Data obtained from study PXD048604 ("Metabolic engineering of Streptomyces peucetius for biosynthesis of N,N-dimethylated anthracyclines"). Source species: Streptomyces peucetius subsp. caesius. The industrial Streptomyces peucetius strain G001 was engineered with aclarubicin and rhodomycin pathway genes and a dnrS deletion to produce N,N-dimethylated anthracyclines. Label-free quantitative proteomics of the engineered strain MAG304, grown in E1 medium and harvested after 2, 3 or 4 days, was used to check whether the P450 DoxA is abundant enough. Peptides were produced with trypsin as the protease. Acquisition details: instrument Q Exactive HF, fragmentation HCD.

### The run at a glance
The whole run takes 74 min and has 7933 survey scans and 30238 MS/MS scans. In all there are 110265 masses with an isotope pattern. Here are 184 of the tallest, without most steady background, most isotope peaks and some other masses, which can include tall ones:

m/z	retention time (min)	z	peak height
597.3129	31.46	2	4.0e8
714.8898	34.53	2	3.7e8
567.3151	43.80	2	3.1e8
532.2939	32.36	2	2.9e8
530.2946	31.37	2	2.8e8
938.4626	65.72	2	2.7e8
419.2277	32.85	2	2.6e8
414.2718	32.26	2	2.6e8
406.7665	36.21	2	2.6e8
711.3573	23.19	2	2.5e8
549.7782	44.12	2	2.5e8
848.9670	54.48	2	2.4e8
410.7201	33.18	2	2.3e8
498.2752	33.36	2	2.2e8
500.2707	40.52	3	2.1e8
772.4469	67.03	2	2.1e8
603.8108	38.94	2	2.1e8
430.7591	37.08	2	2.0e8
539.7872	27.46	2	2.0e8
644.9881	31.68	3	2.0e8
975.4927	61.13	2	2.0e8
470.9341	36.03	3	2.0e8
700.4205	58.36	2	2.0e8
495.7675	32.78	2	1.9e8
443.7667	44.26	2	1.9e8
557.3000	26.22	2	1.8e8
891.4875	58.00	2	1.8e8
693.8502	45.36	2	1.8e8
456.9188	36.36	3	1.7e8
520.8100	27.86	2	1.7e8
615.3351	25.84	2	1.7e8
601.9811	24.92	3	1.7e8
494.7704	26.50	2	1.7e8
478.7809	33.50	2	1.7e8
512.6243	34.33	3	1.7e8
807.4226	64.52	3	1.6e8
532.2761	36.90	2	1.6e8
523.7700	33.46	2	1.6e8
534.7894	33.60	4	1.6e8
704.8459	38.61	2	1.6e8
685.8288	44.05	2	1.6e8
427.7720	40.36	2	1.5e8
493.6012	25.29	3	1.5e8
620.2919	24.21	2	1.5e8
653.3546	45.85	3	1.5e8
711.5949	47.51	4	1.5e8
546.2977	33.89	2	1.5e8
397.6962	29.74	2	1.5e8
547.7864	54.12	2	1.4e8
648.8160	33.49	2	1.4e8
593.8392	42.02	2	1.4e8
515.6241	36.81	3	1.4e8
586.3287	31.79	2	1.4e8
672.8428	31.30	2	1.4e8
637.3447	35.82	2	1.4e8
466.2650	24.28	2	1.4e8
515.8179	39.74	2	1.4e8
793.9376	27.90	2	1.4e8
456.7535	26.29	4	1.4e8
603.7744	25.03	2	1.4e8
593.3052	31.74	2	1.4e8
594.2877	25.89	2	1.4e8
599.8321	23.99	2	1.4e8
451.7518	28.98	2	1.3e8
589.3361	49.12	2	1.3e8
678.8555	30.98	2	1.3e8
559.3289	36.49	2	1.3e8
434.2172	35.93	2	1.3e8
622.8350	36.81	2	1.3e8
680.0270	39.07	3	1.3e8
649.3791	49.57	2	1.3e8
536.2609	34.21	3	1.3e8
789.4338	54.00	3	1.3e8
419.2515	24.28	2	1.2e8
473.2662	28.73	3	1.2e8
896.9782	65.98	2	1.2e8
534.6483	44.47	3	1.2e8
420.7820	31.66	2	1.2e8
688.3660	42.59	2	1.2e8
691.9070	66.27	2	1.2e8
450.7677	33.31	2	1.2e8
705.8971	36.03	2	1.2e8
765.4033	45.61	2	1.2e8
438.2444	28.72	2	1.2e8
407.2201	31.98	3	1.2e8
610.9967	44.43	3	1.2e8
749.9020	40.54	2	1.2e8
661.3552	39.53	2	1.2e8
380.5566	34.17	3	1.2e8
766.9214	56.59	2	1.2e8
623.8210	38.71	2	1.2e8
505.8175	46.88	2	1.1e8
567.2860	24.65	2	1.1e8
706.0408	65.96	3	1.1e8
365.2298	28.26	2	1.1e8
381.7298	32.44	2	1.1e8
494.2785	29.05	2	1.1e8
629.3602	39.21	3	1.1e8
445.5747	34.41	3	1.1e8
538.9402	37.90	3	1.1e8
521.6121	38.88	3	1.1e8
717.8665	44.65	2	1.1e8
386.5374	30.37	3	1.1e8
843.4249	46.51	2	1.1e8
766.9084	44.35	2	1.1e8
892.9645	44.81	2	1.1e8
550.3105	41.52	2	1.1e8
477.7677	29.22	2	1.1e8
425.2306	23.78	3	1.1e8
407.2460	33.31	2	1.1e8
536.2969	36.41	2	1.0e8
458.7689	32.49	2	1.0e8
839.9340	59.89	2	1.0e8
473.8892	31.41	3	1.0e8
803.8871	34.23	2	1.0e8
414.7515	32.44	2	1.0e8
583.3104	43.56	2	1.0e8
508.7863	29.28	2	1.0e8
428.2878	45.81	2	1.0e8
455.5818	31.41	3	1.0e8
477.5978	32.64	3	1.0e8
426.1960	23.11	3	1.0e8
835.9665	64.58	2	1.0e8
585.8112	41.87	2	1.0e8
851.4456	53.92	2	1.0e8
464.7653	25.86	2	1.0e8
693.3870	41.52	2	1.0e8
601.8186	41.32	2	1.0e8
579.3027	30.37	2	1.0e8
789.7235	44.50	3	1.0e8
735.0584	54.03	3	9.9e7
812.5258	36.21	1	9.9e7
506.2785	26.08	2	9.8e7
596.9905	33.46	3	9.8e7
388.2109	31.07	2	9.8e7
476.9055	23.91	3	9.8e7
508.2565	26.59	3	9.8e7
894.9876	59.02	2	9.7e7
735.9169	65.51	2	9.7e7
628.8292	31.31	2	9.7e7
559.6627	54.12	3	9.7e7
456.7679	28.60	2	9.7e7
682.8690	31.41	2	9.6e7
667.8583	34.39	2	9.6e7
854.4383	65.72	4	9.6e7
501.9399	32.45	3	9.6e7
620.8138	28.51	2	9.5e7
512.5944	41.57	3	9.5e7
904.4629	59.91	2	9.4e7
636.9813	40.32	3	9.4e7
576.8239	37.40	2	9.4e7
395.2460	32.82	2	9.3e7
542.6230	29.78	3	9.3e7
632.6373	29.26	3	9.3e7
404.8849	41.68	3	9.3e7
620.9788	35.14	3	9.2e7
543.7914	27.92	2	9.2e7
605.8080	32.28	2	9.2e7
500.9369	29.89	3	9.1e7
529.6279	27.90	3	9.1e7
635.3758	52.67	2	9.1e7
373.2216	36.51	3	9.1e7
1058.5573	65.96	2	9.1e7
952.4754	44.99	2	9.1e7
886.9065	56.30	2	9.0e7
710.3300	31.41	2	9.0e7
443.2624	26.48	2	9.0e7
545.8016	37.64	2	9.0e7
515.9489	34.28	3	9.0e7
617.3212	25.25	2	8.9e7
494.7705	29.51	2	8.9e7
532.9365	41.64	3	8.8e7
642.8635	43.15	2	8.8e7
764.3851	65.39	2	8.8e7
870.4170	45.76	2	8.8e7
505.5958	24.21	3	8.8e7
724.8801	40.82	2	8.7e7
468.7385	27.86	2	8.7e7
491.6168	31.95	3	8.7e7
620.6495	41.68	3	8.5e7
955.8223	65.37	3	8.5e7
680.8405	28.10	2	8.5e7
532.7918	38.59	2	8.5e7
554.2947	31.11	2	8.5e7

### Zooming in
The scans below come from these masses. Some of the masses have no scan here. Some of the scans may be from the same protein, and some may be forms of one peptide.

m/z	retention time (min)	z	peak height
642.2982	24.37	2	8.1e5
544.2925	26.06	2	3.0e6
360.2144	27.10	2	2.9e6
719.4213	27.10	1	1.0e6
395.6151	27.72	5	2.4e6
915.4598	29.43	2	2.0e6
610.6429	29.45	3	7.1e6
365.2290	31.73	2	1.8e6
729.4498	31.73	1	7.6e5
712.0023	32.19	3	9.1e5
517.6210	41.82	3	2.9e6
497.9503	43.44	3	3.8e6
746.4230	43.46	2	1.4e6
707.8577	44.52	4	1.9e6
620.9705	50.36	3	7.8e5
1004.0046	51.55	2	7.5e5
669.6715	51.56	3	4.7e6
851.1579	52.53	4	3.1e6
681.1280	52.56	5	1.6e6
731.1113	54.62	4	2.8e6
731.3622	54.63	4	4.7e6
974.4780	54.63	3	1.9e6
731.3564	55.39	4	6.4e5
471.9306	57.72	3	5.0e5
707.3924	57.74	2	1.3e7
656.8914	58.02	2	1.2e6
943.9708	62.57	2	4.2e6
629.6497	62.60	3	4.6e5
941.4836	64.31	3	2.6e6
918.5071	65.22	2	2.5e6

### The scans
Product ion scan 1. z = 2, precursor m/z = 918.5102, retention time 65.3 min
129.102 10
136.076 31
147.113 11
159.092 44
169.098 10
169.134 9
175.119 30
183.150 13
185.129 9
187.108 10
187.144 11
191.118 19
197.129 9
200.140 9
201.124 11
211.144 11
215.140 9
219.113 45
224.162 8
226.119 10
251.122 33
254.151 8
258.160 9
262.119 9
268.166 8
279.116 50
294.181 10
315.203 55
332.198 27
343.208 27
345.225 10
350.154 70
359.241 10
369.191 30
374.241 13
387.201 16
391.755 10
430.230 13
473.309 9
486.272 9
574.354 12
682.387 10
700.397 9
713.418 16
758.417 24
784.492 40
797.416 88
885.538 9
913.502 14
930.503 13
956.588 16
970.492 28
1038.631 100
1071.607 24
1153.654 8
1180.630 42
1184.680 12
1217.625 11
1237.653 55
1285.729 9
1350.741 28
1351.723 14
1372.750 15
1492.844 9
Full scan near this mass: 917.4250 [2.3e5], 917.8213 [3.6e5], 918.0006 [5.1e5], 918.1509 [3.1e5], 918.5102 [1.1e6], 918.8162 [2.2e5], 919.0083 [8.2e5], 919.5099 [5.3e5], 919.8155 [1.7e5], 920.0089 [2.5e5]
Annotated peaks: 175.119 y1+ +R, 345.225 y3+ +VA, 758.417 y8+, 970.492 y10+ +PD, 1180.630 y12+ +PL, 1237.653 y13+ +G, 1350.741 y14+ +L, 201.124 b2+ +VT, 387.201 b3+ +W, 486.272 b4+ +V, 369.191 b3-H2O+, 268.166 int. LGP, 159.092 imm(W)
Peptide: VTWVLGPLPDGLAGDVAR
Match probability: 98%
Apparently also in the isolation window: MFALSTLDATPLTVNLK (2+), giving 147.113 y1+, 279.116 b2+, 350.154 b3+, 374.241 y3+, 473.309 y4+, 574.354 y5+, 784.492 y7+, 885.538 y8+, 1071.607 y10+

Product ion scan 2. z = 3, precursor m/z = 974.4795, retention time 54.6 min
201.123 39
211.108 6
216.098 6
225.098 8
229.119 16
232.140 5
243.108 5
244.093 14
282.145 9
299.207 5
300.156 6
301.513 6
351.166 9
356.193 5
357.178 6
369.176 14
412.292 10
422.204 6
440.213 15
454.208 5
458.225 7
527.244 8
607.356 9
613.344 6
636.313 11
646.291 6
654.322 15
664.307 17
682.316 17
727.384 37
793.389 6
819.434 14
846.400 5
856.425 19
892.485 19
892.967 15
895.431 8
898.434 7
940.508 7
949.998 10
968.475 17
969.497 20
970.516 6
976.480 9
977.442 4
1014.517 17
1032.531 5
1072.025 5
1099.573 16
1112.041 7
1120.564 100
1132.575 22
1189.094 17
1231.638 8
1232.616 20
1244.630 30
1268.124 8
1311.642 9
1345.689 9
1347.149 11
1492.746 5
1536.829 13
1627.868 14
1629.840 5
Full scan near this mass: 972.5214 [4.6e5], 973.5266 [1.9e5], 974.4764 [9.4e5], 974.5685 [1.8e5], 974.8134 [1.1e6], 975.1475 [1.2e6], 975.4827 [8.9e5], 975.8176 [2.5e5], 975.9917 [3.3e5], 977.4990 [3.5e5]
Annotated peaks: 613.344 y6+, 727.384 y8+ +GG, 856.425 y9+ +E, 1132.575 y11+ +YL, 1231.638 y12+ +V, 1627.868 y15+ +PWL, 892.485 y16++ +R, 949.998 y17++ +D, 1014.517 y18++ +E, 1072.025 y19++ +D, 1120.564 y20++ +P, 1189.094 y21++ +H, 1232.616 y22++ +S, 1268.124 y23++ +A, 1311.642 y24++ +S, 1347.149 y25++ +A, 229.119 b2+ +EV, 300.156 b3+ +A, 458.225 b5+ +SA, 682.316 b7+ +SH, 895.431 b16++, 1112.041 y20-NH3++, 211.108 b2-H2O+, 282.145 b3-H2O+, 369.176 b4-H2O+, 440.213 b5-H2O+, 527.244 b6-H2O+, 664.307 b7-H2O+, 201.123 a2+, 654.322 a7+, 968.475 precursor-H2O+++, 225.098 int. SH, 243.108 int. GNA, 244.093 int. EGG, 357.178 int. LEGG
Peptide: EVASASHPDEDRPWLVYLEGGPGNAVR
Match probability: 99%

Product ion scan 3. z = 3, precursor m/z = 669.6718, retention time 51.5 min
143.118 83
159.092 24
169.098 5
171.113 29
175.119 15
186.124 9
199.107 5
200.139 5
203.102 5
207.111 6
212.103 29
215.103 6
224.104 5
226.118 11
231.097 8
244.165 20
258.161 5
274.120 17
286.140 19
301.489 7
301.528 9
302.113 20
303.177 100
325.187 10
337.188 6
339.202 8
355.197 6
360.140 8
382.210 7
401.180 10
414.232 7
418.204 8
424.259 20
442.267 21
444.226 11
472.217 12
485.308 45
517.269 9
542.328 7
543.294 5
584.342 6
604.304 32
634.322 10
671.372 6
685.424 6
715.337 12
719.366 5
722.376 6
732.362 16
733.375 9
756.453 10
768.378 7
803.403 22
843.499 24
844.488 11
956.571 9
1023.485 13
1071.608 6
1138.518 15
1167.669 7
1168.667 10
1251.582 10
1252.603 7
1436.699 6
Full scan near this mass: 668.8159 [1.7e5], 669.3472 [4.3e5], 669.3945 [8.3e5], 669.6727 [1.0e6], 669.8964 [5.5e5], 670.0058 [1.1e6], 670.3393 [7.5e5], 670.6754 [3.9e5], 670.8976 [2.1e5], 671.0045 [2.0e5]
Annotated peaks: 175.119 y1+ +R, 303.177 y2+ +Q, 418.204 y3+ +D, 517.269 y4+ +V, 604.304 y5+ +S, 732.362 y6+ +Q, 803.403 y7+ +A, 1023.485 y9+ +GY, 1138.518 y10+ +D, 1436.699 y13+ +GKL, 171.113 b2+ +AV, 286.140 b3+ +D, 472.217 b4+ +W, 401.180 y3-NH3+, 715.337 y6-NH3+, 143.118 a2+, 444.226 a4+, 186.124 int. GK, 215.103 int. VD, 274.120 int. DW-CO, 302.113 int. DW, 414.232 int. GKLD, 159.092 imm(W)
Peptide: AVDWVGKLDGYAQSVDQR
Match probability: 99%

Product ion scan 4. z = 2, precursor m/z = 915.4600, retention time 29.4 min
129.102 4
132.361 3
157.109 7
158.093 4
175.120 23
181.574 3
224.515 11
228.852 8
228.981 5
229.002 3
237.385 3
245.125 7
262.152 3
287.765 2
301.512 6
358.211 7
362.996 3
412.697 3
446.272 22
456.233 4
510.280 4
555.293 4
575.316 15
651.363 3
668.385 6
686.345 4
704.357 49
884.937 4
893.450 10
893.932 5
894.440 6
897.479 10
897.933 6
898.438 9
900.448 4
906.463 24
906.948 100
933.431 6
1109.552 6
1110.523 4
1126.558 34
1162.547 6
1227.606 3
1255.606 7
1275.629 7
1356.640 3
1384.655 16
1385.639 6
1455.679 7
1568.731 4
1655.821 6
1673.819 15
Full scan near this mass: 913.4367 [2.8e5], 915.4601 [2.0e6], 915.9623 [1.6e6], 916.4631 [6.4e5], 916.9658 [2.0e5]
Annotated peaks: 175.120 y1+ +R, 262.152 y2+ +S, 446.272 y4+ +AL, 575.316 y5+ +E, 704.357 y6+ +E, 933.431 y9+ +GGD, 1162.547 y11+ +TQ, 1275.629 y12+ +L, 1673.819 y16+, 456.233 b4+, 555.293 b5+ +V, 668.385 b6+ +L, 897.479 b8+ +TQ, 1126.558 b11+ +GGD, 1255.606 b12+ +E, 1384.655 b13+ +E, 1455.679 b14+ +A, 1655.821 b16+ +LS, 157.109 y1-H2O+, 158.093 y1-NH3+, 245.125 y2-NH3+, 358.211 y3-NH3+, 686.345 y6-H2O+, 651.363 b6-NH3+, 1109.552 b11-NH3+, 1227.606 a12+, 906.463 precursor-H2O++, 906.948 precursor-NH3++
Peptide: RGQNVLTQGGDEEALSR
Match probability: 99%

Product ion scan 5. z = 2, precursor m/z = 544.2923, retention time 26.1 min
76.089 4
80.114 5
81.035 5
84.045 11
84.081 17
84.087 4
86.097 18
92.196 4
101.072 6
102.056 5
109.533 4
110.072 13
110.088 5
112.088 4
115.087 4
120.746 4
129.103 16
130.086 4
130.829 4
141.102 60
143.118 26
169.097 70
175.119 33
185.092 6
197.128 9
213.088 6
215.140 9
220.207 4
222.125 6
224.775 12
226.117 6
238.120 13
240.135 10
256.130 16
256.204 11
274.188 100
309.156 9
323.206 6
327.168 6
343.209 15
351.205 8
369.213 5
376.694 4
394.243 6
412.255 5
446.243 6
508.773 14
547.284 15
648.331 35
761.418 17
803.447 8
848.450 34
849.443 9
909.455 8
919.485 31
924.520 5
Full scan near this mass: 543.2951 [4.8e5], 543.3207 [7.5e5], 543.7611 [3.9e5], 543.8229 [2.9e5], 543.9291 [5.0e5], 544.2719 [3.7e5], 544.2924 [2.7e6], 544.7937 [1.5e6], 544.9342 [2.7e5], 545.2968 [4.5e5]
Annotated peaks: 175.119 y1+ +R, 274.188 y2+ +V, 547.284 y5+ +TGD, 648.331 y6+ +T, 761.418 y7+ +L, 848.450 y8+ +S, 919.485 y9+ +A, 508.773 y10++ +P, 169.097 b2+ +AP, 240.135 b3+ +A, 327.168 b4+ +S, 222.125 b3-H2O+, 309.156 b4-H2O+, 141.102 a2+, 197.128 int. LT-H2O, 215.140 int. LT, 238.120 int. PAS-H2O, 256.130 int. PAS, 369.213 int. PASL, 86.097 imm(L/I), 112.088 imm(R-NH3)
Peptide: APASLTTGDVR
Match probability: 99%

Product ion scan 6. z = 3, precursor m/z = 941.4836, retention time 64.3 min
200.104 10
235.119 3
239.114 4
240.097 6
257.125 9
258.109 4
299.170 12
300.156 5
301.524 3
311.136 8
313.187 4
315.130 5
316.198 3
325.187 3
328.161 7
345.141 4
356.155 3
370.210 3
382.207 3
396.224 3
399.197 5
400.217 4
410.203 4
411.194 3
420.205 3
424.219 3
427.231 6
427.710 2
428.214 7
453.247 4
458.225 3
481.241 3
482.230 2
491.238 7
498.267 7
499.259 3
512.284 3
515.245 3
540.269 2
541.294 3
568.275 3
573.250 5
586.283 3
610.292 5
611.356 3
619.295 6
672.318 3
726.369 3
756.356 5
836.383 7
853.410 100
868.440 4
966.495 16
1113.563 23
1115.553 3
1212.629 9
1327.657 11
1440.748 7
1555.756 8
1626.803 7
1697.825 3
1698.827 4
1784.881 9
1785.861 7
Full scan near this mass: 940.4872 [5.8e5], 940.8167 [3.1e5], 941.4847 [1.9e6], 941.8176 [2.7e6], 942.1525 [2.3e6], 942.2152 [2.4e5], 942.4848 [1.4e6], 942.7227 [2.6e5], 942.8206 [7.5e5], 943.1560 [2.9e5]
Annotated peaks: 420.205 y3+ +NMR, 491.238 y4+ +A, 619.295 y5+ +Q, 756.356 y6+ +H, 853.410 y7+ +P, 966.495 y8+ +I, 1113.563 y9+ +F, 1212.629 y10+ +V, 1327.657 y11+ +D, 1440.748 y12+ +L, 1555.756 y13+ +D, 1626.803 y14+ +A, 1697.825 y15+ +A, 1784.881 y16+ +S, 299.170 b3+ +VAQ, 427.231 b4+ +Q, 498.267 b5+ +A, 611.356 b6+ +L, 726.369 b7+ +D, 868.440 b9+ +AA, 836.383 y7-NH3+, 410.203 b4-NH3+, 481.241 b5-NH3+, 200.104 int. AQ, 235.119 int. PH, 257.125 int. QQ, 258.109 int. DAA, 300.156 int. ALD, 313.187 int. QAL, 315.130 int. DAAG, 328.161 int. AQQ, 345.141 int. SAAD, 399.197 int. AQQA, 428.214 int. QALD, 1698.827 y15+ isotope
Peptide: VAQQALDAAGISAADLDVFIPHQANMR
Match probability: 99%

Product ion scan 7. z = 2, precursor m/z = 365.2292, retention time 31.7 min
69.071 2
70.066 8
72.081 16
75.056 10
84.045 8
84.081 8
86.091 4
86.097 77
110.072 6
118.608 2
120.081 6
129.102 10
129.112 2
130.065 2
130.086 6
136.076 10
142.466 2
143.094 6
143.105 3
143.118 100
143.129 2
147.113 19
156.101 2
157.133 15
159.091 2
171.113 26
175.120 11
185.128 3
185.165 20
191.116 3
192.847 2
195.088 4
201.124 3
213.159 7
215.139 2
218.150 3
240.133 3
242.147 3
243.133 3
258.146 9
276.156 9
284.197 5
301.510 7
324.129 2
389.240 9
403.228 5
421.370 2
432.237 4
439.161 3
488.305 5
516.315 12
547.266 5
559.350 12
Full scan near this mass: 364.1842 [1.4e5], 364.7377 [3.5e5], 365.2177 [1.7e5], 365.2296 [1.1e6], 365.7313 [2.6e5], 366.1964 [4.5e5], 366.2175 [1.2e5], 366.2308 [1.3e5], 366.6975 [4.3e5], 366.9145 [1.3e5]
Annotated peaks: 147.113 y1+ +K, 276.156 y2+ +E, 389.240 y3+ +L, 488.305 y4+ +V, 559.350 y5+ +A, 171.113 b2+ +GI, 242.147 b3+ +A, 129.102 y1-H2O+, 130.086 y1-NH3+, 258.146 y2-H2O+, 143.118 a2+, 157.133 int. IA-CO, 185.128 int. IA, 185.165 int. VL-CO, 213.159 int. VL, 215.139 int. LE-CO, 243.133 int. LE, 284.197 int. IAV, 72.081 imm(V), 84.045 imm(E-H2O), 84.081 imm(K-NH3), 86.097 imm(L/I)
Peptide: GIAVLEK
Match probability: 98%
Source protein: Orotidine 5'-phosphate decarboxylase (pyrF, A0ABY6I2M1)

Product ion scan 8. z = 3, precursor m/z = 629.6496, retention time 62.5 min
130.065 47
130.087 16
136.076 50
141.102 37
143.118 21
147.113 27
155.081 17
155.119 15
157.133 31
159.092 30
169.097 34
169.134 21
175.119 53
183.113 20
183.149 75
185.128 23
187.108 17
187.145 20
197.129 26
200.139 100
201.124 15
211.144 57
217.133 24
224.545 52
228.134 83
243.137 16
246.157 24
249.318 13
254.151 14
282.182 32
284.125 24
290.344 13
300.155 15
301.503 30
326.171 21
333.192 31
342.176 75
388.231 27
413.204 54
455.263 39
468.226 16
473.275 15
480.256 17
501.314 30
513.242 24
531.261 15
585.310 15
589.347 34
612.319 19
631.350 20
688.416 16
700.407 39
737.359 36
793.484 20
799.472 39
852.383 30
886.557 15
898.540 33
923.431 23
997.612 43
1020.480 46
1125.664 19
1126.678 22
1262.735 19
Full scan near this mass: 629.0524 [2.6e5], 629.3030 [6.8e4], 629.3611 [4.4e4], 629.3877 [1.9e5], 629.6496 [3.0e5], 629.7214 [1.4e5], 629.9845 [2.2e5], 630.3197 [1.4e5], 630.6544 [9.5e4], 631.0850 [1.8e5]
Annotated peaks: 147.113 y1+ +K, 333.192 y2+ +W, 480.256 y3+ +F, 737.359 y6+ +GAE, 852.383 y7+ +D, 923.431 y8+ +A, 1020.480 y9+ +P, 228.134 b2+ +NI, 342.176 b3+ +N, 455.263 b4+ +L, 130.087 y1-NH3+, 200.139 a2+, 284.125 int. DPA, 413.204 int. PLSD, 159.092 imm(W)
Peptide: NINLPLSDPADGAEFWK
Match probability: 99%
Apparently also in the isolation window: VSIPLIHQVVVAQLAAAR (3+), giving 175.119 y1+, 187.108 b2+, 246.157 y2+, 388.231 y4+, 501.314 y5+, 700.407 y7+, 997.612 y10+, 1262.735 y12+

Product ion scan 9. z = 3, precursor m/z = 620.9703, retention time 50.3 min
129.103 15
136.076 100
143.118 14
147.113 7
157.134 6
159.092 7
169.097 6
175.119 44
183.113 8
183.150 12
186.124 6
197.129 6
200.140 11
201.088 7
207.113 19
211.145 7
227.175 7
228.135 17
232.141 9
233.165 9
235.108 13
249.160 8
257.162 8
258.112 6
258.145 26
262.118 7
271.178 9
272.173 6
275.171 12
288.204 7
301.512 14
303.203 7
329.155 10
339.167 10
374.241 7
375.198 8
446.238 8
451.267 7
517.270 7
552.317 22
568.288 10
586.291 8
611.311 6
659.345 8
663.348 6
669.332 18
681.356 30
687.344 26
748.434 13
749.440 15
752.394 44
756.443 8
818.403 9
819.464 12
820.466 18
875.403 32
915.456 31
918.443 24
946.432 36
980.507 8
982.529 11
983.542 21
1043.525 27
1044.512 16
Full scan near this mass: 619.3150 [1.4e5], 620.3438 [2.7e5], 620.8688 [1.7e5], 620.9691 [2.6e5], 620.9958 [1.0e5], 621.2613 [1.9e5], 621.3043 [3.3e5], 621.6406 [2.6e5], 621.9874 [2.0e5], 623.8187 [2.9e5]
Annotated peaks: 175.119 y1+ +R, 288.204 y2+ +L, 451.267 y3+ +Y, 552.317 y4+ +T, 681.356 y5+ +E, 752.394 y6+ +A, 915.456 y7+ +Y, 1043.525 y9+ +GA, 329.155 b3+ +RGD, 586.291 b6+ +IGS, 687.344 b7+ +T, 875.403 b9+ +MG, 946.432 b10+ +A, 271.178 y2-NH3+, 663.348 y5-H2O+, 568.288 b6-H2O+, 669.332 b7-H2O+, 659.345 a7+, 918.443 a10+, 201.088 int. AE, 207.113 int. AY-CO, 235.108 int. AY, 136.076 imm(Y)
Peptide: RGDIGSTMGAYAETYLR
Match probability: 99%
Source protein: Orotidine 5'-phosphate decarboxylase (pyrF, A0ABY6I2M1)
Apparently also in the isolation window: SGIYAFNLVQK (2+), giving 147.113 y1+, 258.145 b3+, 275.171 y2+, 374.241 y3+, 748.434 y6+, 982.529 y8+

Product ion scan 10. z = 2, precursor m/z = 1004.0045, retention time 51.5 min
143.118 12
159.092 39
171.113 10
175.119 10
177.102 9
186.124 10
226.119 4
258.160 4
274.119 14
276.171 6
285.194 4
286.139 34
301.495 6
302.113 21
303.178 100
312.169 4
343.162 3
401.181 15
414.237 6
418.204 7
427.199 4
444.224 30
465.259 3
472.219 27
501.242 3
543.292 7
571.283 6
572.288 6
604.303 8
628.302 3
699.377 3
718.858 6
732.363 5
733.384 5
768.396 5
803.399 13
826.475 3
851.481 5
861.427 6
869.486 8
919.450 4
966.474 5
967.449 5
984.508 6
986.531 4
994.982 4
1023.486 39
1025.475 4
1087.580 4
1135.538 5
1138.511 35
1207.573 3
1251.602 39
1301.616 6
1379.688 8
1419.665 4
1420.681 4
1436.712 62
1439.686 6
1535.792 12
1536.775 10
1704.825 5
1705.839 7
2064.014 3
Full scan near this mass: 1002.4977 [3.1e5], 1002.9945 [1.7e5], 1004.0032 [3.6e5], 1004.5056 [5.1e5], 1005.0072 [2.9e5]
The same neutral mass as scan 3, in a different charge state and at about the same time. The peaks in common include that scan's y2+, y3+, y5+, y6+, y7+, y9+, y10+ and y13+.
Annotated peaks: 175.119 y1+ +R, 303.178 y2+ +Q, 418.204 y3+ +D, 604.303 y5+ +SV, 732.363 y6+ +Q, 803.399 y7+ +A, 1023.486 y9+ +GY, 1138.511 y10+ +D, 1251.602 y11+ +L, 1379.688 y12+ +K, 1436.712 y13+ +G, 718.858 y13++, 1535.792 y14+ +V, 768.396 y14++, 861.427 y15++ +W, 171.113 b2+ +AV, 286.139 b3+ +D, 472.219 b4+ +W, 571.283 b5+ +V, 628.302 b6+ +G, 869.486 b8+ +KL, 984.508 b9+ +D, 1704.825 b16+, 401.181 y3-NH3+, 851.481 b8-H2O+, 143.118 a2+, 444.224 a4+, 543.292 a5+, 186.124 int. GK, 274.119 int. DW-CO, 285.194 int. VGK, 302.113 int. DW, 343.162 int. VDQ, 414.237 int. GKLD, 159.092 imm(W), 1705.839 b16+ isotope
Peptide: AVDWVGKLDGYAQSVDQR
Match probability: 99%

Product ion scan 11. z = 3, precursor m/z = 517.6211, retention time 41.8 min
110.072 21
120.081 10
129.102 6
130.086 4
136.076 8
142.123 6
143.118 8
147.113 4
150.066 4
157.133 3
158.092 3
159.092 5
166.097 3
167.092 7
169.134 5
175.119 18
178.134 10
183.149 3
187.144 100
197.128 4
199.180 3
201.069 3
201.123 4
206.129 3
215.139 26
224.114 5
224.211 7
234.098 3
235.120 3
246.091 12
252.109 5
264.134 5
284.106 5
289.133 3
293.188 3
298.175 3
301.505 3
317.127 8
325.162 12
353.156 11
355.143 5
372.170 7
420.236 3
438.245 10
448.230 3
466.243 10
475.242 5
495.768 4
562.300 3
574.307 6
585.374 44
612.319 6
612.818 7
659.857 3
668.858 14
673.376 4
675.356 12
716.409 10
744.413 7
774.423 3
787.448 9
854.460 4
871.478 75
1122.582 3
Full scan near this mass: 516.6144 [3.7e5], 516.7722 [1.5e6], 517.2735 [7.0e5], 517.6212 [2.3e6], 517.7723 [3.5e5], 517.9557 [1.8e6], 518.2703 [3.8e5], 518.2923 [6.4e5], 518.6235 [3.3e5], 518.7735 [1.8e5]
Annotated peaks: 175.119 y1+ +R, 475.242 y3+ +WN, 574.307 y4+ +V, 675.356 y5+ +T, 774.423 y6+ +V, 871.478 y7+ +P, 1122.582 y10+ +GGH, 612.319 y11++ +T, 668.858 y12++ +L, 215.139 b2+ +TL, 158.092 y1-NH3+, 854.460 y7-NH3+, 495.768 y8-H2O++, 659.857 y12-H2O++, 197.128 b2-H2O+, 187.144 a2+, 201.123 int. VT, 235.120 int. HP, 252.109 int. GGH, 298.175 int. PVT, 353.156 int. TGGH, 110.072 imm(H), 159.092 imm(W), 612.818 y11++ isotope
Peptide: TLLTGGHPVTVWNR
Match probability: 99%
Apparently also in the isolation window: GGMAMPITVR (2+), giving 246.091 b3+, 317.127 b4+, 585.374 y5+, 716.409 y6+, 787.448 y7+

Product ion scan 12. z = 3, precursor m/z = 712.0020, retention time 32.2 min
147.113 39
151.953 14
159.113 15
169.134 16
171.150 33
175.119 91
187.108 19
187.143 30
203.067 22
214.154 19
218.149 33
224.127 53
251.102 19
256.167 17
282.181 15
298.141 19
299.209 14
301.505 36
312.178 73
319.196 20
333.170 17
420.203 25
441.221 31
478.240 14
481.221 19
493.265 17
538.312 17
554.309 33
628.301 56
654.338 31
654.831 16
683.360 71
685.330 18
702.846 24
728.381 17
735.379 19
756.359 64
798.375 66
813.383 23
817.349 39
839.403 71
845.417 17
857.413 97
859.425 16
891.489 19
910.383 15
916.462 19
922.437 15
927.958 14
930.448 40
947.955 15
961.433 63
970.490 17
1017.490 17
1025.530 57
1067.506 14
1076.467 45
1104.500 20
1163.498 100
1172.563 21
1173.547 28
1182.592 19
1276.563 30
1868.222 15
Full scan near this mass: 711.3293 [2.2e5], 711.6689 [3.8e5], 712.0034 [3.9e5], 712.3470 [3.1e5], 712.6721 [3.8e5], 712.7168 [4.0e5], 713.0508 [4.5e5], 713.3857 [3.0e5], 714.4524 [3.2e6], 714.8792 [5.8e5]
Annotated peaks: 175.119 y1+ +R, 312.178 y2+ +H, 441.221 y3+ +E, 554.309 y4+ +I, 683.360 y5+ +E, 798.375 y6+ +D, 961.433 y7+ +Y, 481.221 y7++, 1076.467 y8+ +D, 1163.498 y9+ +S, 1276.563 y10+ +I, 628.301 b6+, 685.330 b7+ +G, 756.359 b8+ +A, 857.413 b9+ +T, 970.490 b10+ +I, 1172.563 b12+ +SD, 333.170 y5-H2O++, 839.403 b9-H2O+, 420.203 b9-H2O++, 203.067 int. SD
Peptide: AGRVEDGATISDYDEIEHR isolated at M+1
Match probability: 99%

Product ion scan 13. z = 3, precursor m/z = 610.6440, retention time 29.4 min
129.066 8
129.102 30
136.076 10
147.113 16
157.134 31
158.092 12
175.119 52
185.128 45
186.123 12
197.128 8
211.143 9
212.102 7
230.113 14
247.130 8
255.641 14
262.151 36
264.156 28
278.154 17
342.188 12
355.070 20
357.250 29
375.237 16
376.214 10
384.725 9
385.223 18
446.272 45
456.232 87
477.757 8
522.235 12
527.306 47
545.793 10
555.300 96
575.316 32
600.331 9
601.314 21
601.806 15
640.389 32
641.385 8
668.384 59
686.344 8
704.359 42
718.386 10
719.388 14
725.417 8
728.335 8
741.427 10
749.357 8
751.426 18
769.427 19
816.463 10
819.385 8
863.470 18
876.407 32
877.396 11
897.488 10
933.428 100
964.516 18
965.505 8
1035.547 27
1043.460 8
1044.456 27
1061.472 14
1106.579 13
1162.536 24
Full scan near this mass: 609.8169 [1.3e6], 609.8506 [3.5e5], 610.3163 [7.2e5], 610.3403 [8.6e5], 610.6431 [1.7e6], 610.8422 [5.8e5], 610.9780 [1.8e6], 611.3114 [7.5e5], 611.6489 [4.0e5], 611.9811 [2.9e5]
The same neutral mass as scan 4, at another charge and at about the same time. The peaks in common include scan 4's b8+, y1+, y2+, y4+, y5+, y6+, y9+ and y11+.
Annotated peaks: 175.119 y1+ +R, 262.151 y2+ +S, 375.237 y3+ +L, 446.272 y4+ +A, 575.316 y5+ +E, 704.359 y6+ +E, 819.385 y7+ +D, 876.407 y8+ +G, 933.428 y9+ +G, 1162.536 y11+ +TQ, 342.188 b3+ +RGQ, 456.232 b4+ +N, 555.300 b5+ +V, 278.154 b5++, 668.384 b6+ +L, 769.427 b7+ +T, 385.223 b7++, 897.488 b8+ +Q, 477.757 b9++ +G, 158.092 y1-NH3+, 686.344 y6-H2O+, 1044.456 y10-NH3+, 751.426 b7-H2O+, 376.214 b7-H2O++, 527.306 a5+, 640.389 a6+, 157.134 int. AL-CO, 185.128 int. AL, 212.102 int. TQ-H2O, 230.113 int. TQ
Peptide: RGQNVLTQGGDEEALSR
Match probability: 99%

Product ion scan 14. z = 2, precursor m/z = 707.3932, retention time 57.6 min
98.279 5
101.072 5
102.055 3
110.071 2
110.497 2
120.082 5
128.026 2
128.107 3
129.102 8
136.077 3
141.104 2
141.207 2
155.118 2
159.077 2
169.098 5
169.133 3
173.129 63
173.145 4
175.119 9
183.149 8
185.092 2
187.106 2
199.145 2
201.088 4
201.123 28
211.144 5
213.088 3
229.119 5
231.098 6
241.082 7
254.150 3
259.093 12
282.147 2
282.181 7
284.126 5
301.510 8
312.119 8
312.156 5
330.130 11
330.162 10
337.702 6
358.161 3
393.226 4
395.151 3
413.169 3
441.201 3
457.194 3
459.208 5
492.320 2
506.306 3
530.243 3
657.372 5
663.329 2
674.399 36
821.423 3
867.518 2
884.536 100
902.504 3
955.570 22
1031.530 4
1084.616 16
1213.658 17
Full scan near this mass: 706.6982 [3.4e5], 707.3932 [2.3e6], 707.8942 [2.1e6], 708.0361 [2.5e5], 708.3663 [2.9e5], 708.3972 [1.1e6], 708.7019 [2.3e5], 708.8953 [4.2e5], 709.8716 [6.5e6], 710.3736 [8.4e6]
Annotated peaks: 175.119 y1+ +R, 393.226 y3+ +FA, 506.306 y4+ +L, 674.399 y6+ +PA, 337.702 y6++, 884.536 y8+ +PL, 955.570 y9+ +A, 1084.616 y10+ +E, 1213.658 y11+ +E, 201.123 b2+ +TV, 330.162 b3+ +E, 459.208 b4+ +E, 530.243 b5+ +A, 657.372 y6-NH3+, 867.518 y8-NH3+, 312.156 b3-H2O+, 441.201 b4-H2O+, 173.129 a2+, 169.098 int. AP, 183.149 int. PL-CO, 201.088 int. EA, 211.144 int. PL, 229.119 int. VE, 231.098 int. EE-CO, 241.082 int. EE-H2O, 259.093 int. EE, 282.181 int. APL, 312.119 int. EEA-H2O, 330.130 int. EEA, 358.161 int. VEE, 492.320 int. PLPAL, 102.055 imm(E), 120.082 imm(F)
Peptide: TVEEAPLPALFAR
Match probability: 99%

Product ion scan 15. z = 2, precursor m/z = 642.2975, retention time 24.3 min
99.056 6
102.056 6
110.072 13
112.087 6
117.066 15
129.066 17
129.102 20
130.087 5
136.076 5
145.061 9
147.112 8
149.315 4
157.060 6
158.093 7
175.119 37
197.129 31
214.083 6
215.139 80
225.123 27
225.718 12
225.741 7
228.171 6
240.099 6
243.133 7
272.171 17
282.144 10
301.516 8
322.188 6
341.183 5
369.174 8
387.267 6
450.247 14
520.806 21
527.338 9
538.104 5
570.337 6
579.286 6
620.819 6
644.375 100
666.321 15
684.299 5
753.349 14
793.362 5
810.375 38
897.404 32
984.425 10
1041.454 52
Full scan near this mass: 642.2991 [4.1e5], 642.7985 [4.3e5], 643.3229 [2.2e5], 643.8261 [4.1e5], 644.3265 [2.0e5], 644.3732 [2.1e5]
Annotated peaks: 175.119 y1+ +R, 322.188 y2+ +F, 450.247 y3+ +Q, 579.286 y4+ +E, 666.321 y5+ +S, 753.349 y6+ +S, 810.375 y7+ +G, 897.404 y8+ +S, 984.425 y9+ +S, 1041.454 y10+ +G, 243.133 b2+ +EI, 158.093 y1-NH3+, 793.362 y7-NH3+, 225.123 b2-H2O+, 282.144 b3-H2O+, 369.174 b4-H2O+, 102.056 a1+, 215.139 a2+, 117.066 int. GS-CO, 145.061 int. GS, 112.087 imm(R-NH3)
Peptide: EIGSSGSSEQFR
Match probability: 99%

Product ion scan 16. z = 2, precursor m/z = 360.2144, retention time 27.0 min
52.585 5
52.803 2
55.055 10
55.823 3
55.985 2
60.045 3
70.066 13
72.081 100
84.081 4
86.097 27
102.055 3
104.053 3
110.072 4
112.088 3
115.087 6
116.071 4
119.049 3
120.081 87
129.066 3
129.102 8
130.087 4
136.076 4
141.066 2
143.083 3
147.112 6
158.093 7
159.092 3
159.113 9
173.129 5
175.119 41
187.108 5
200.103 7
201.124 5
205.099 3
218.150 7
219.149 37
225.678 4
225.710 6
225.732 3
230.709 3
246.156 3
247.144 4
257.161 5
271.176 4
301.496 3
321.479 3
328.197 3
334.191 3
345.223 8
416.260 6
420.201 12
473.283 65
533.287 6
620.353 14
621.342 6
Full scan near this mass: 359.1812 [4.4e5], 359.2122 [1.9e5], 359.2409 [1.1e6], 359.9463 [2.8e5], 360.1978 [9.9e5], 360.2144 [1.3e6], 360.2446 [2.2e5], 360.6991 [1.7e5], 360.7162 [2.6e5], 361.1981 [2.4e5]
Annotated peaks: 175.119 y1+ +R, 345.223 y3+ +AV, 416.260 y4+ +A, 473.283 y5+ +G, 620.353 y6+ +F, 247.144 b2+ +VF, 158.093 y1-NH3+, 257.161 y2-NH3+, 328.197 y3-NH3+, 219.149 a2+, 115.087 int. AA-CO, 129.066 int. GA, 143.083 int. AA, 200.103 int. GAA, 205.099 int. FG, 72.081 imm(V), 112.088 imm(R-NH3), 120.081 imm(F)
Peptide: VFGAAVR
Match probability: 99%
Source protein: Orotidine 5'-phosphate decarboxylase (pyrF, A0ABY6I2M1)

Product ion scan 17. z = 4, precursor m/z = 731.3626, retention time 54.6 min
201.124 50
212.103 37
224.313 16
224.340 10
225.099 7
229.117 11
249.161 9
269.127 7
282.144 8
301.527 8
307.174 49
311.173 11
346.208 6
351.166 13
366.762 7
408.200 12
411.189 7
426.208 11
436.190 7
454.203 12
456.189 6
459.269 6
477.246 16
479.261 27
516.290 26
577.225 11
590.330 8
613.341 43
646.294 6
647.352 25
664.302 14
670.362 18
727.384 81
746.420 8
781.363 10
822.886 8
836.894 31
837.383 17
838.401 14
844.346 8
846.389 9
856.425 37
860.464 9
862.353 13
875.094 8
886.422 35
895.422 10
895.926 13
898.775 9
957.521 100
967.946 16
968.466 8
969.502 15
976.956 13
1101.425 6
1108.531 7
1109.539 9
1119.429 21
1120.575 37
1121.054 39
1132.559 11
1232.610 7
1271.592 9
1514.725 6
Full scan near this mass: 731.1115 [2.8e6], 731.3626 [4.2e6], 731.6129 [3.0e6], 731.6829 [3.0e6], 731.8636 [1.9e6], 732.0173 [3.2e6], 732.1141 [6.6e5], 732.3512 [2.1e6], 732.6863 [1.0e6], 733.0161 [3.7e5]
Annotated peaks: 459.269 y4+, 516.290 y5+ +G, 613.341 y6+ +P, 307.174 y6++, 670.362 y7+ +G, 727.384 y8+ +G, 856.425 y9+ +E, 969.502 y10+ +L, 1132.559 y11+ +Y, 1120.575 y20++, 1232.610 y22++ +SH, 229.117 b2+ +EV, 895.422 b16++, 976.956 b17++ +Y, 838.401 y9-H2O+, 282.144 b3-H2O+, 664.302 b7-H2O+, 836.894 b15-H2O++, 837.383 b15-NH3++, 886.422 b16-H2O++, 967.946 b17-H2O++, 968.466 b17-NH3++, 201.124 a2+, 212.103 int. GGP, 225.099 int. SH, 895.926 b16++ isotope
Peptide: EVASASHPDEDRPWLVYLEGGPGNAVR isolated at M+1
Match probability: 90%

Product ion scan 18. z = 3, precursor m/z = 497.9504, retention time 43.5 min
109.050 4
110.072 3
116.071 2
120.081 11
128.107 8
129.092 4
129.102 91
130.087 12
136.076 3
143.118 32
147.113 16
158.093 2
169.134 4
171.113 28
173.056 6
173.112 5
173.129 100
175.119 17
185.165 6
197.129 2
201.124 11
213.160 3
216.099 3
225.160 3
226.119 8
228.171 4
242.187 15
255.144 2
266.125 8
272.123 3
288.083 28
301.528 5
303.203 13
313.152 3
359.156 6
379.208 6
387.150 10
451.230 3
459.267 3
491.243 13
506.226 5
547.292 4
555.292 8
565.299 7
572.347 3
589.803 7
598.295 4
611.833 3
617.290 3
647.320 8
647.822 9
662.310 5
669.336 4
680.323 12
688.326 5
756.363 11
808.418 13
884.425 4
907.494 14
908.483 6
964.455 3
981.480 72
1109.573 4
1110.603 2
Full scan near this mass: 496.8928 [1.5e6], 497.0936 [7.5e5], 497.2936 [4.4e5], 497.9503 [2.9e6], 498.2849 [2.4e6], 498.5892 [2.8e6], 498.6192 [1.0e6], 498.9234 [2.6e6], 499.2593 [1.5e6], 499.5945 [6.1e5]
Annotated peaks: 175.119 y1+ +R, 451.230 y3+ +FE, 226.119 y3++, 598.295 y4+ +F, 669.336 y5+ +A, 756.363 y6+ +S, 884.425 y7+ +Q, 981.480 y8+ +P, 491.243 y8++, 1109.573 y9+ +K, 555.292 y9++, 611.833 y10++ +L, 171.113 b2+ +VA, 158.093 y1-NH3+, 964.455 y8-NH3+, 143.118 a2+, 242.187 a3+, 313.152 int. PQS, 120.081 imm(F)
Peptide: VAVLKPQSAFFER
Match probability: 99%
Source protein: Orotidine 5'-phosphate decarboxylase (pyrF, A0ABY6I2M1)
Apparently also in the isolation window: SLDGDVVKDFDGVK (3+), giving 147.113 y1+, 201.124 b2+, 303.203 y3+, 565.299 y5+, 680.323 y6+, 808.418 y7+, 907.494 y8+

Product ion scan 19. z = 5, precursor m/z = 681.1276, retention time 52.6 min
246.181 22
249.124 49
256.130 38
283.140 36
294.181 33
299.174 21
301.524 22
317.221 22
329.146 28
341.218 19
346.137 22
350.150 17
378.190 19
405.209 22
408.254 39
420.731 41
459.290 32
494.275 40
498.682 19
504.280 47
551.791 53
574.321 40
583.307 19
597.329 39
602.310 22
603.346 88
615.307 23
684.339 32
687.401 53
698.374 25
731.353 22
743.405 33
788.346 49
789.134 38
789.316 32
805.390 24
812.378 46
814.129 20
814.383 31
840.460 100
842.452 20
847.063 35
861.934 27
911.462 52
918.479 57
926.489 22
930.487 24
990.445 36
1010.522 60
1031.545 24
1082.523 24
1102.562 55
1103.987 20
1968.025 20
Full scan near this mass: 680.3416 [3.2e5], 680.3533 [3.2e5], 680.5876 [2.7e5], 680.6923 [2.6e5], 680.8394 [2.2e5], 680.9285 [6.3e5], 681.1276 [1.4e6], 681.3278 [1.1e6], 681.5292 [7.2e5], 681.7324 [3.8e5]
Annotated peaks: 246.181 y2+ +VK, 317.221 y3+ +A, 459.290 y5+ +AA, 574.321 y6+ +D, 687.401 y7+ +L, 408.254 y8++ +K, 494.275 y10++ +GD, 1102.562 y11+ +N[+0.9840], 551.791 y11++, 602.310 y12++ +T, 861.934 y17++, 249.124 b2+ +FT, 346.137 b3-H2O+, 329.146 int. DAAA, 504.280 int. KVFE
Peptide: FTDTGNKVFEC[+57.0215]ELHDGLSFTN[+0.9840]GDKLDAAAVK isolated at M+1
Match probability: 90%

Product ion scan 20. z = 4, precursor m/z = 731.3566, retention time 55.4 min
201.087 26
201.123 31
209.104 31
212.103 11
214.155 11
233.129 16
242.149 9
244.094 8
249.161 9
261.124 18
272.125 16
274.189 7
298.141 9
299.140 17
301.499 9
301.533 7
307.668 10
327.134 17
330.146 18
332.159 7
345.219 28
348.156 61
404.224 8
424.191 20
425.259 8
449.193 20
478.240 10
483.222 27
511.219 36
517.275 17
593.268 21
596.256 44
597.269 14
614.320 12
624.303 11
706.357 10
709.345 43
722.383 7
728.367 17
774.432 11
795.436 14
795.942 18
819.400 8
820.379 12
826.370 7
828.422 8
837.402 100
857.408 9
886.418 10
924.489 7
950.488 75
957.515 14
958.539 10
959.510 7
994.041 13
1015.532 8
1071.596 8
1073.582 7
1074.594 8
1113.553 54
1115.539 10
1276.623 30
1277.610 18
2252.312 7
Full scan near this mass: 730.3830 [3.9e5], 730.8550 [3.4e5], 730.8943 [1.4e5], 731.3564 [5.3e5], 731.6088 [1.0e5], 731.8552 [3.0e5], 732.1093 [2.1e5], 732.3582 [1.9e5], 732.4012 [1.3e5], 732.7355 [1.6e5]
Against scan 2, the neutral mass is about 0.98 Da heavier. Moved by the same mass, divided by the ion's charge: scan 2's y6+ to 614.320, y8+ to 728.367, y9+ to 857.408, y17++ to 950.488.
Annotated peaks: 274.189 y2+ +VR, 345.219 y3+ +A, 517.275 y5+ +GN[+0.9840], 614.320 y6+ +P, 307.668 y6++, 728.367 y8+ +GG, 857.408 y9+ +E, 950.488 y17++, 1115.539 y11-H2O+, 886.418 b16-H2O++, 201.123 a2+
Peptide: EVASASHPDEDRPWLVYLEGGPGN[+0.9840]AVR
Match probability: 85%
Not ruled out: something unlisted, probability 15%

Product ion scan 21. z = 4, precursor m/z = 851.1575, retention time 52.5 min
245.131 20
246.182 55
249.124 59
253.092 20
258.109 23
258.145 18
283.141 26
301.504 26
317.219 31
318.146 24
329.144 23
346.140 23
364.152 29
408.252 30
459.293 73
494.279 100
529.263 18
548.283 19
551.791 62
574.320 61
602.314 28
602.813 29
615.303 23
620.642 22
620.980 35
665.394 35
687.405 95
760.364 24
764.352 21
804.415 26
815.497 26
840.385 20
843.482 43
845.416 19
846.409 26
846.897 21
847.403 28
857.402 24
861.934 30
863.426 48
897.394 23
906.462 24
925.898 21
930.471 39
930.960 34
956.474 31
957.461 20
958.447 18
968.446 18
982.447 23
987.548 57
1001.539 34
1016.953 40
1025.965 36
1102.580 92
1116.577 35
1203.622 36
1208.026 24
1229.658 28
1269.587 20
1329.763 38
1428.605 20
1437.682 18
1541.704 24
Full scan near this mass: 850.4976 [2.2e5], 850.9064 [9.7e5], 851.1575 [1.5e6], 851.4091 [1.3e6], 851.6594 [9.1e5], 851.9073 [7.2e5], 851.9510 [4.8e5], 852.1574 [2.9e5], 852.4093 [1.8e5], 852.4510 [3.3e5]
Annotated peaks: 246.182 y2+ +VK, 317.219 y3+ +A, 459.293 y5+ +AA, 574.320 y6+ +D, 687.405 y7+ +L, 815.497 y8+ +K, 408.252 y8++, 987.548 y10+ +GD, 494.279 y10++, 1102.580 y11+ +N[+0.9840], 551.791 y11++, 1203.622 y12+ +T, 602.314 y12++, 804.415 y16++, 861.934 y17++ +D, 930.471 y18++ +H, 620.642 y18+++, 1269.587 y23++, 249.124 b2+ +FT, 364.152 b3+ +D, 764.352 b7+, 863.426 b8+ +V, 1428.605 b12+, 1541.704 b13+ +L, 897.394 b15++ +HD, 925.898 b16++ +G, 982.447 b17++ +L, 1025.965 b18++ +S, 346.140 b3-H2O+, 845.416 b8-H2O+, 1016.953 b18-H2O++, 846.409 precursor-H2O++++, 253.092 int. HD, 258.109 int. DAA, 258.145 int. GLS, 329.144 int. DAAA, 602.813 y12++ isotope, 620.980 y18+++ isotope
Peptide: FTDTGNKVFEC[+57.0215]ELHDGLSFTN[+0.9840]GDKLDAAAVK isolated at M+1
Match probability: 90%

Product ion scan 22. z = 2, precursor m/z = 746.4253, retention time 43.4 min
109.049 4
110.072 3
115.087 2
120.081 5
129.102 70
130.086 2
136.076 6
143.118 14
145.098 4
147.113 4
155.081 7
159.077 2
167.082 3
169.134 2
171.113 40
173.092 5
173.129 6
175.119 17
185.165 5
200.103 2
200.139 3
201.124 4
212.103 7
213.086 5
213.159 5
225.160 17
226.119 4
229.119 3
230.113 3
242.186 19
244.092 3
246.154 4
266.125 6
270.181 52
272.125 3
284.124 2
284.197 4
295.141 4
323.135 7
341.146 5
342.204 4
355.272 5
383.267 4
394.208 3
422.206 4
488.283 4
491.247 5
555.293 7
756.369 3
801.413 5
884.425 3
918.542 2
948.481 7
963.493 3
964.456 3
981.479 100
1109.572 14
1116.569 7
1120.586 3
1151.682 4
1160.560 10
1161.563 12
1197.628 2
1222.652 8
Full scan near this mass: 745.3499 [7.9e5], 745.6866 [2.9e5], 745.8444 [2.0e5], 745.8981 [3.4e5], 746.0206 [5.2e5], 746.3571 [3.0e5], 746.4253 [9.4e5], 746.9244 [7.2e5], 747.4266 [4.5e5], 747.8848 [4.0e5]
The same neutral mass as scan 18, in a different charge state and at about the same time. The peaks in common include scan 18's b2+, y1+, y6+, y7+, y8+, y8++, y9+ and y9++.
Annotated peaks: 175.119 y1+ +R, 756.369 y6+, 884.425 y7+ +Q, 981.479 y8+ +P, 491.247 y8++, 1109.572 y9+ +K, 555.293 y9++, 1222.652 y10+ +L, 171.113 b2+ +VA, 270.181 b3+ +V, 383.267 b4+ +L, 964.456 y8-NH3+, 143.118 a2+, 242.186 a3+, 355.272 a4+, 159.077 int. SA, 185.165 int. VL-CO, 213.159 int. VL, 226.119 int. PQ, 284.197 int. AVL, 120.081 imm(F)
Peptide: VAVLKPQSAFFER
Match probability: 90%
Source protein: Orotidine 5'-phosphate decarboxylase (pyrF, A0ABY6I2M1)

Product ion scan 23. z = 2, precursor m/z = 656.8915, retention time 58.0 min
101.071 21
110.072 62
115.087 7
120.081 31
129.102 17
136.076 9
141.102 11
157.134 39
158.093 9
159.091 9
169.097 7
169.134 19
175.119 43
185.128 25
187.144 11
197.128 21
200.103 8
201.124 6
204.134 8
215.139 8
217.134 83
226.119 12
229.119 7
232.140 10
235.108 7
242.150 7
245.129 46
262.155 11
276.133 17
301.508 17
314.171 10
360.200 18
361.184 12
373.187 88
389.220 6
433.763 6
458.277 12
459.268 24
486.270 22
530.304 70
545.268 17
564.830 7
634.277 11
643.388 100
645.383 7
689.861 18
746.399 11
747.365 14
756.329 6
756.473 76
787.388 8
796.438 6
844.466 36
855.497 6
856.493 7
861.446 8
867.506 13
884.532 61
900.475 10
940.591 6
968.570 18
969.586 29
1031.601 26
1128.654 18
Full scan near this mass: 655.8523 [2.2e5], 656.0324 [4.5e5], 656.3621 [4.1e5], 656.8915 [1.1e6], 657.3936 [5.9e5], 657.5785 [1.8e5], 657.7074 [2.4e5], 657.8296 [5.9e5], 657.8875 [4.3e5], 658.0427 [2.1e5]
Annotated peaks: 175.119 y1+ +R, 232.140 y2+ +G, 360.200 y3+ +Q, 459.268 y4+ +V, 530.304 y5+ +A, 643.388 y6+ +L, 756.473 y7+ +I, 884.532 y8+ +Q, 1031.601 y9+ +F, 1128.654 y10+ +P, 564.830 y10++, 185.128 b2+ +LA, 158.093 y1-NH3+, 867.506 y8-NH3+, 157.134 a2+, 141.102 int. AP-CO, 169.097 int. AP, 217.134 int. PF-CO, 242.150 int. QI, 245.129 int. PF, 276.133 int. FQ, 373.187 int. PFQ, 389.220 int. FQI, 486.270 int. PFQI, 101.071 imm(Q), 120.081 imm(F)
Peptide: LAPFQILAVQGR
Match probability: 99%
Source protein: Polynucleotide kinase-phosphatase (OGH68_28850, A0ABY6IDL2)
Apparently also in the isolation window: TLLREELLHLIGTDADR (3+), giving 215.139 b2+, 361.184 y3+, 634.277 y6+, 747.365 y7+, 855.497 b7+

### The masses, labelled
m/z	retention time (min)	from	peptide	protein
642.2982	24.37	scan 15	EIGSSGSSEQFR	-
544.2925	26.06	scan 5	APASLTTGDVR	-
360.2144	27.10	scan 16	VFGAAVR	pyrF
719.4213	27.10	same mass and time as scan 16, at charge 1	VFGAAVR	pyrF
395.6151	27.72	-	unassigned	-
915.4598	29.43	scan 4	RGQNVLTQGGDEEALSR	-
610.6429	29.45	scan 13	RGQNVLTQGGDEEALSR	-
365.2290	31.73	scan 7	GIAVLEK	pyrF
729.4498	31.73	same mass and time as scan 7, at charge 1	GIAVLEK	pyrF
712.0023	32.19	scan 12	AGRVEDGATISDYDEIEHR isolated at M+1	-
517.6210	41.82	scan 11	TLLTGGHPVTVWNR	-
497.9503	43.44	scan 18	VAVLKPQSAFFER	pyrF
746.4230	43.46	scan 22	VAVLKPQSAFFER	pyrF
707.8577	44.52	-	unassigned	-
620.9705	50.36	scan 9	RGDIGSTMGAYAETYLR	pyrF
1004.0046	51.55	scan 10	AVDWVGKLDGYAQSVDQR	-
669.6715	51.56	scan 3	AVDWVGKLDGYAQSVDQR	-
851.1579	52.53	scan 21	FTDTGNKVFEC[+57.0215]ELHDGLSFTN[+0.9840]GDKLDAAAVK isolated at M+1	-
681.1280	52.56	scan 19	FTDTGNKVFEC[+57.0215]ELHDGLSFTN[+0.9840]GDKLDAAAVK isolated at M+1	-
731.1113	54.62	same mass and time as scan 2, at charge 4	EVASASHPDEDRPWLVYLEGGPGNAVR	-
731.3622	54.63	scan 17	EVASASHPDEDRPWLVYLEGGPGNAVR isolated at M+1	-
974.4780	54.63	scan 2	EVASASHPDEDRPWLVYLEGGPGNAVR	-
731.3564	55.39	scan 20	EVASASHPDEDRPWLVYLEGGPGN[+0.9840]AVR	-
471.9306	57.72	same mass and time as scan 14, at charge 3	TVEEAPLPALFAR	-
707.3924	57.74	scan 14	TVEEAPLPALFAR	-
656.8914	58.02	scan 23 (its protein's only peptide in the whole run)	LAPFQILAVQGR	Polynucleotide kinase-phosphatase (A0ABY6IDL2) (rests on one peptide)
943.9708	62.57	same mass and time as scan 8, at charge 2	NINLPLSDPADGAEFWK	-
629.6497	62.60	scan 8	NINLPLSDPADGAEFWK	-
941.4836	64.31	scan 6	VAQQALDAAGISAADLDVFIPHQANMR	-
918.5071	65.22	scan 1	VTWVLGPLPDGLAGDVAR	-

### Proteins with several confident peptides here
- Scans 7, 9, 16, 18 and 22: 4 peptides of Orotidine 5'-phosphate decarboxylase (pyrF, A0ABY6I2M1). These scans cover residues 59-71, 76-82, 100-116 and 236-242 of its 280 residues.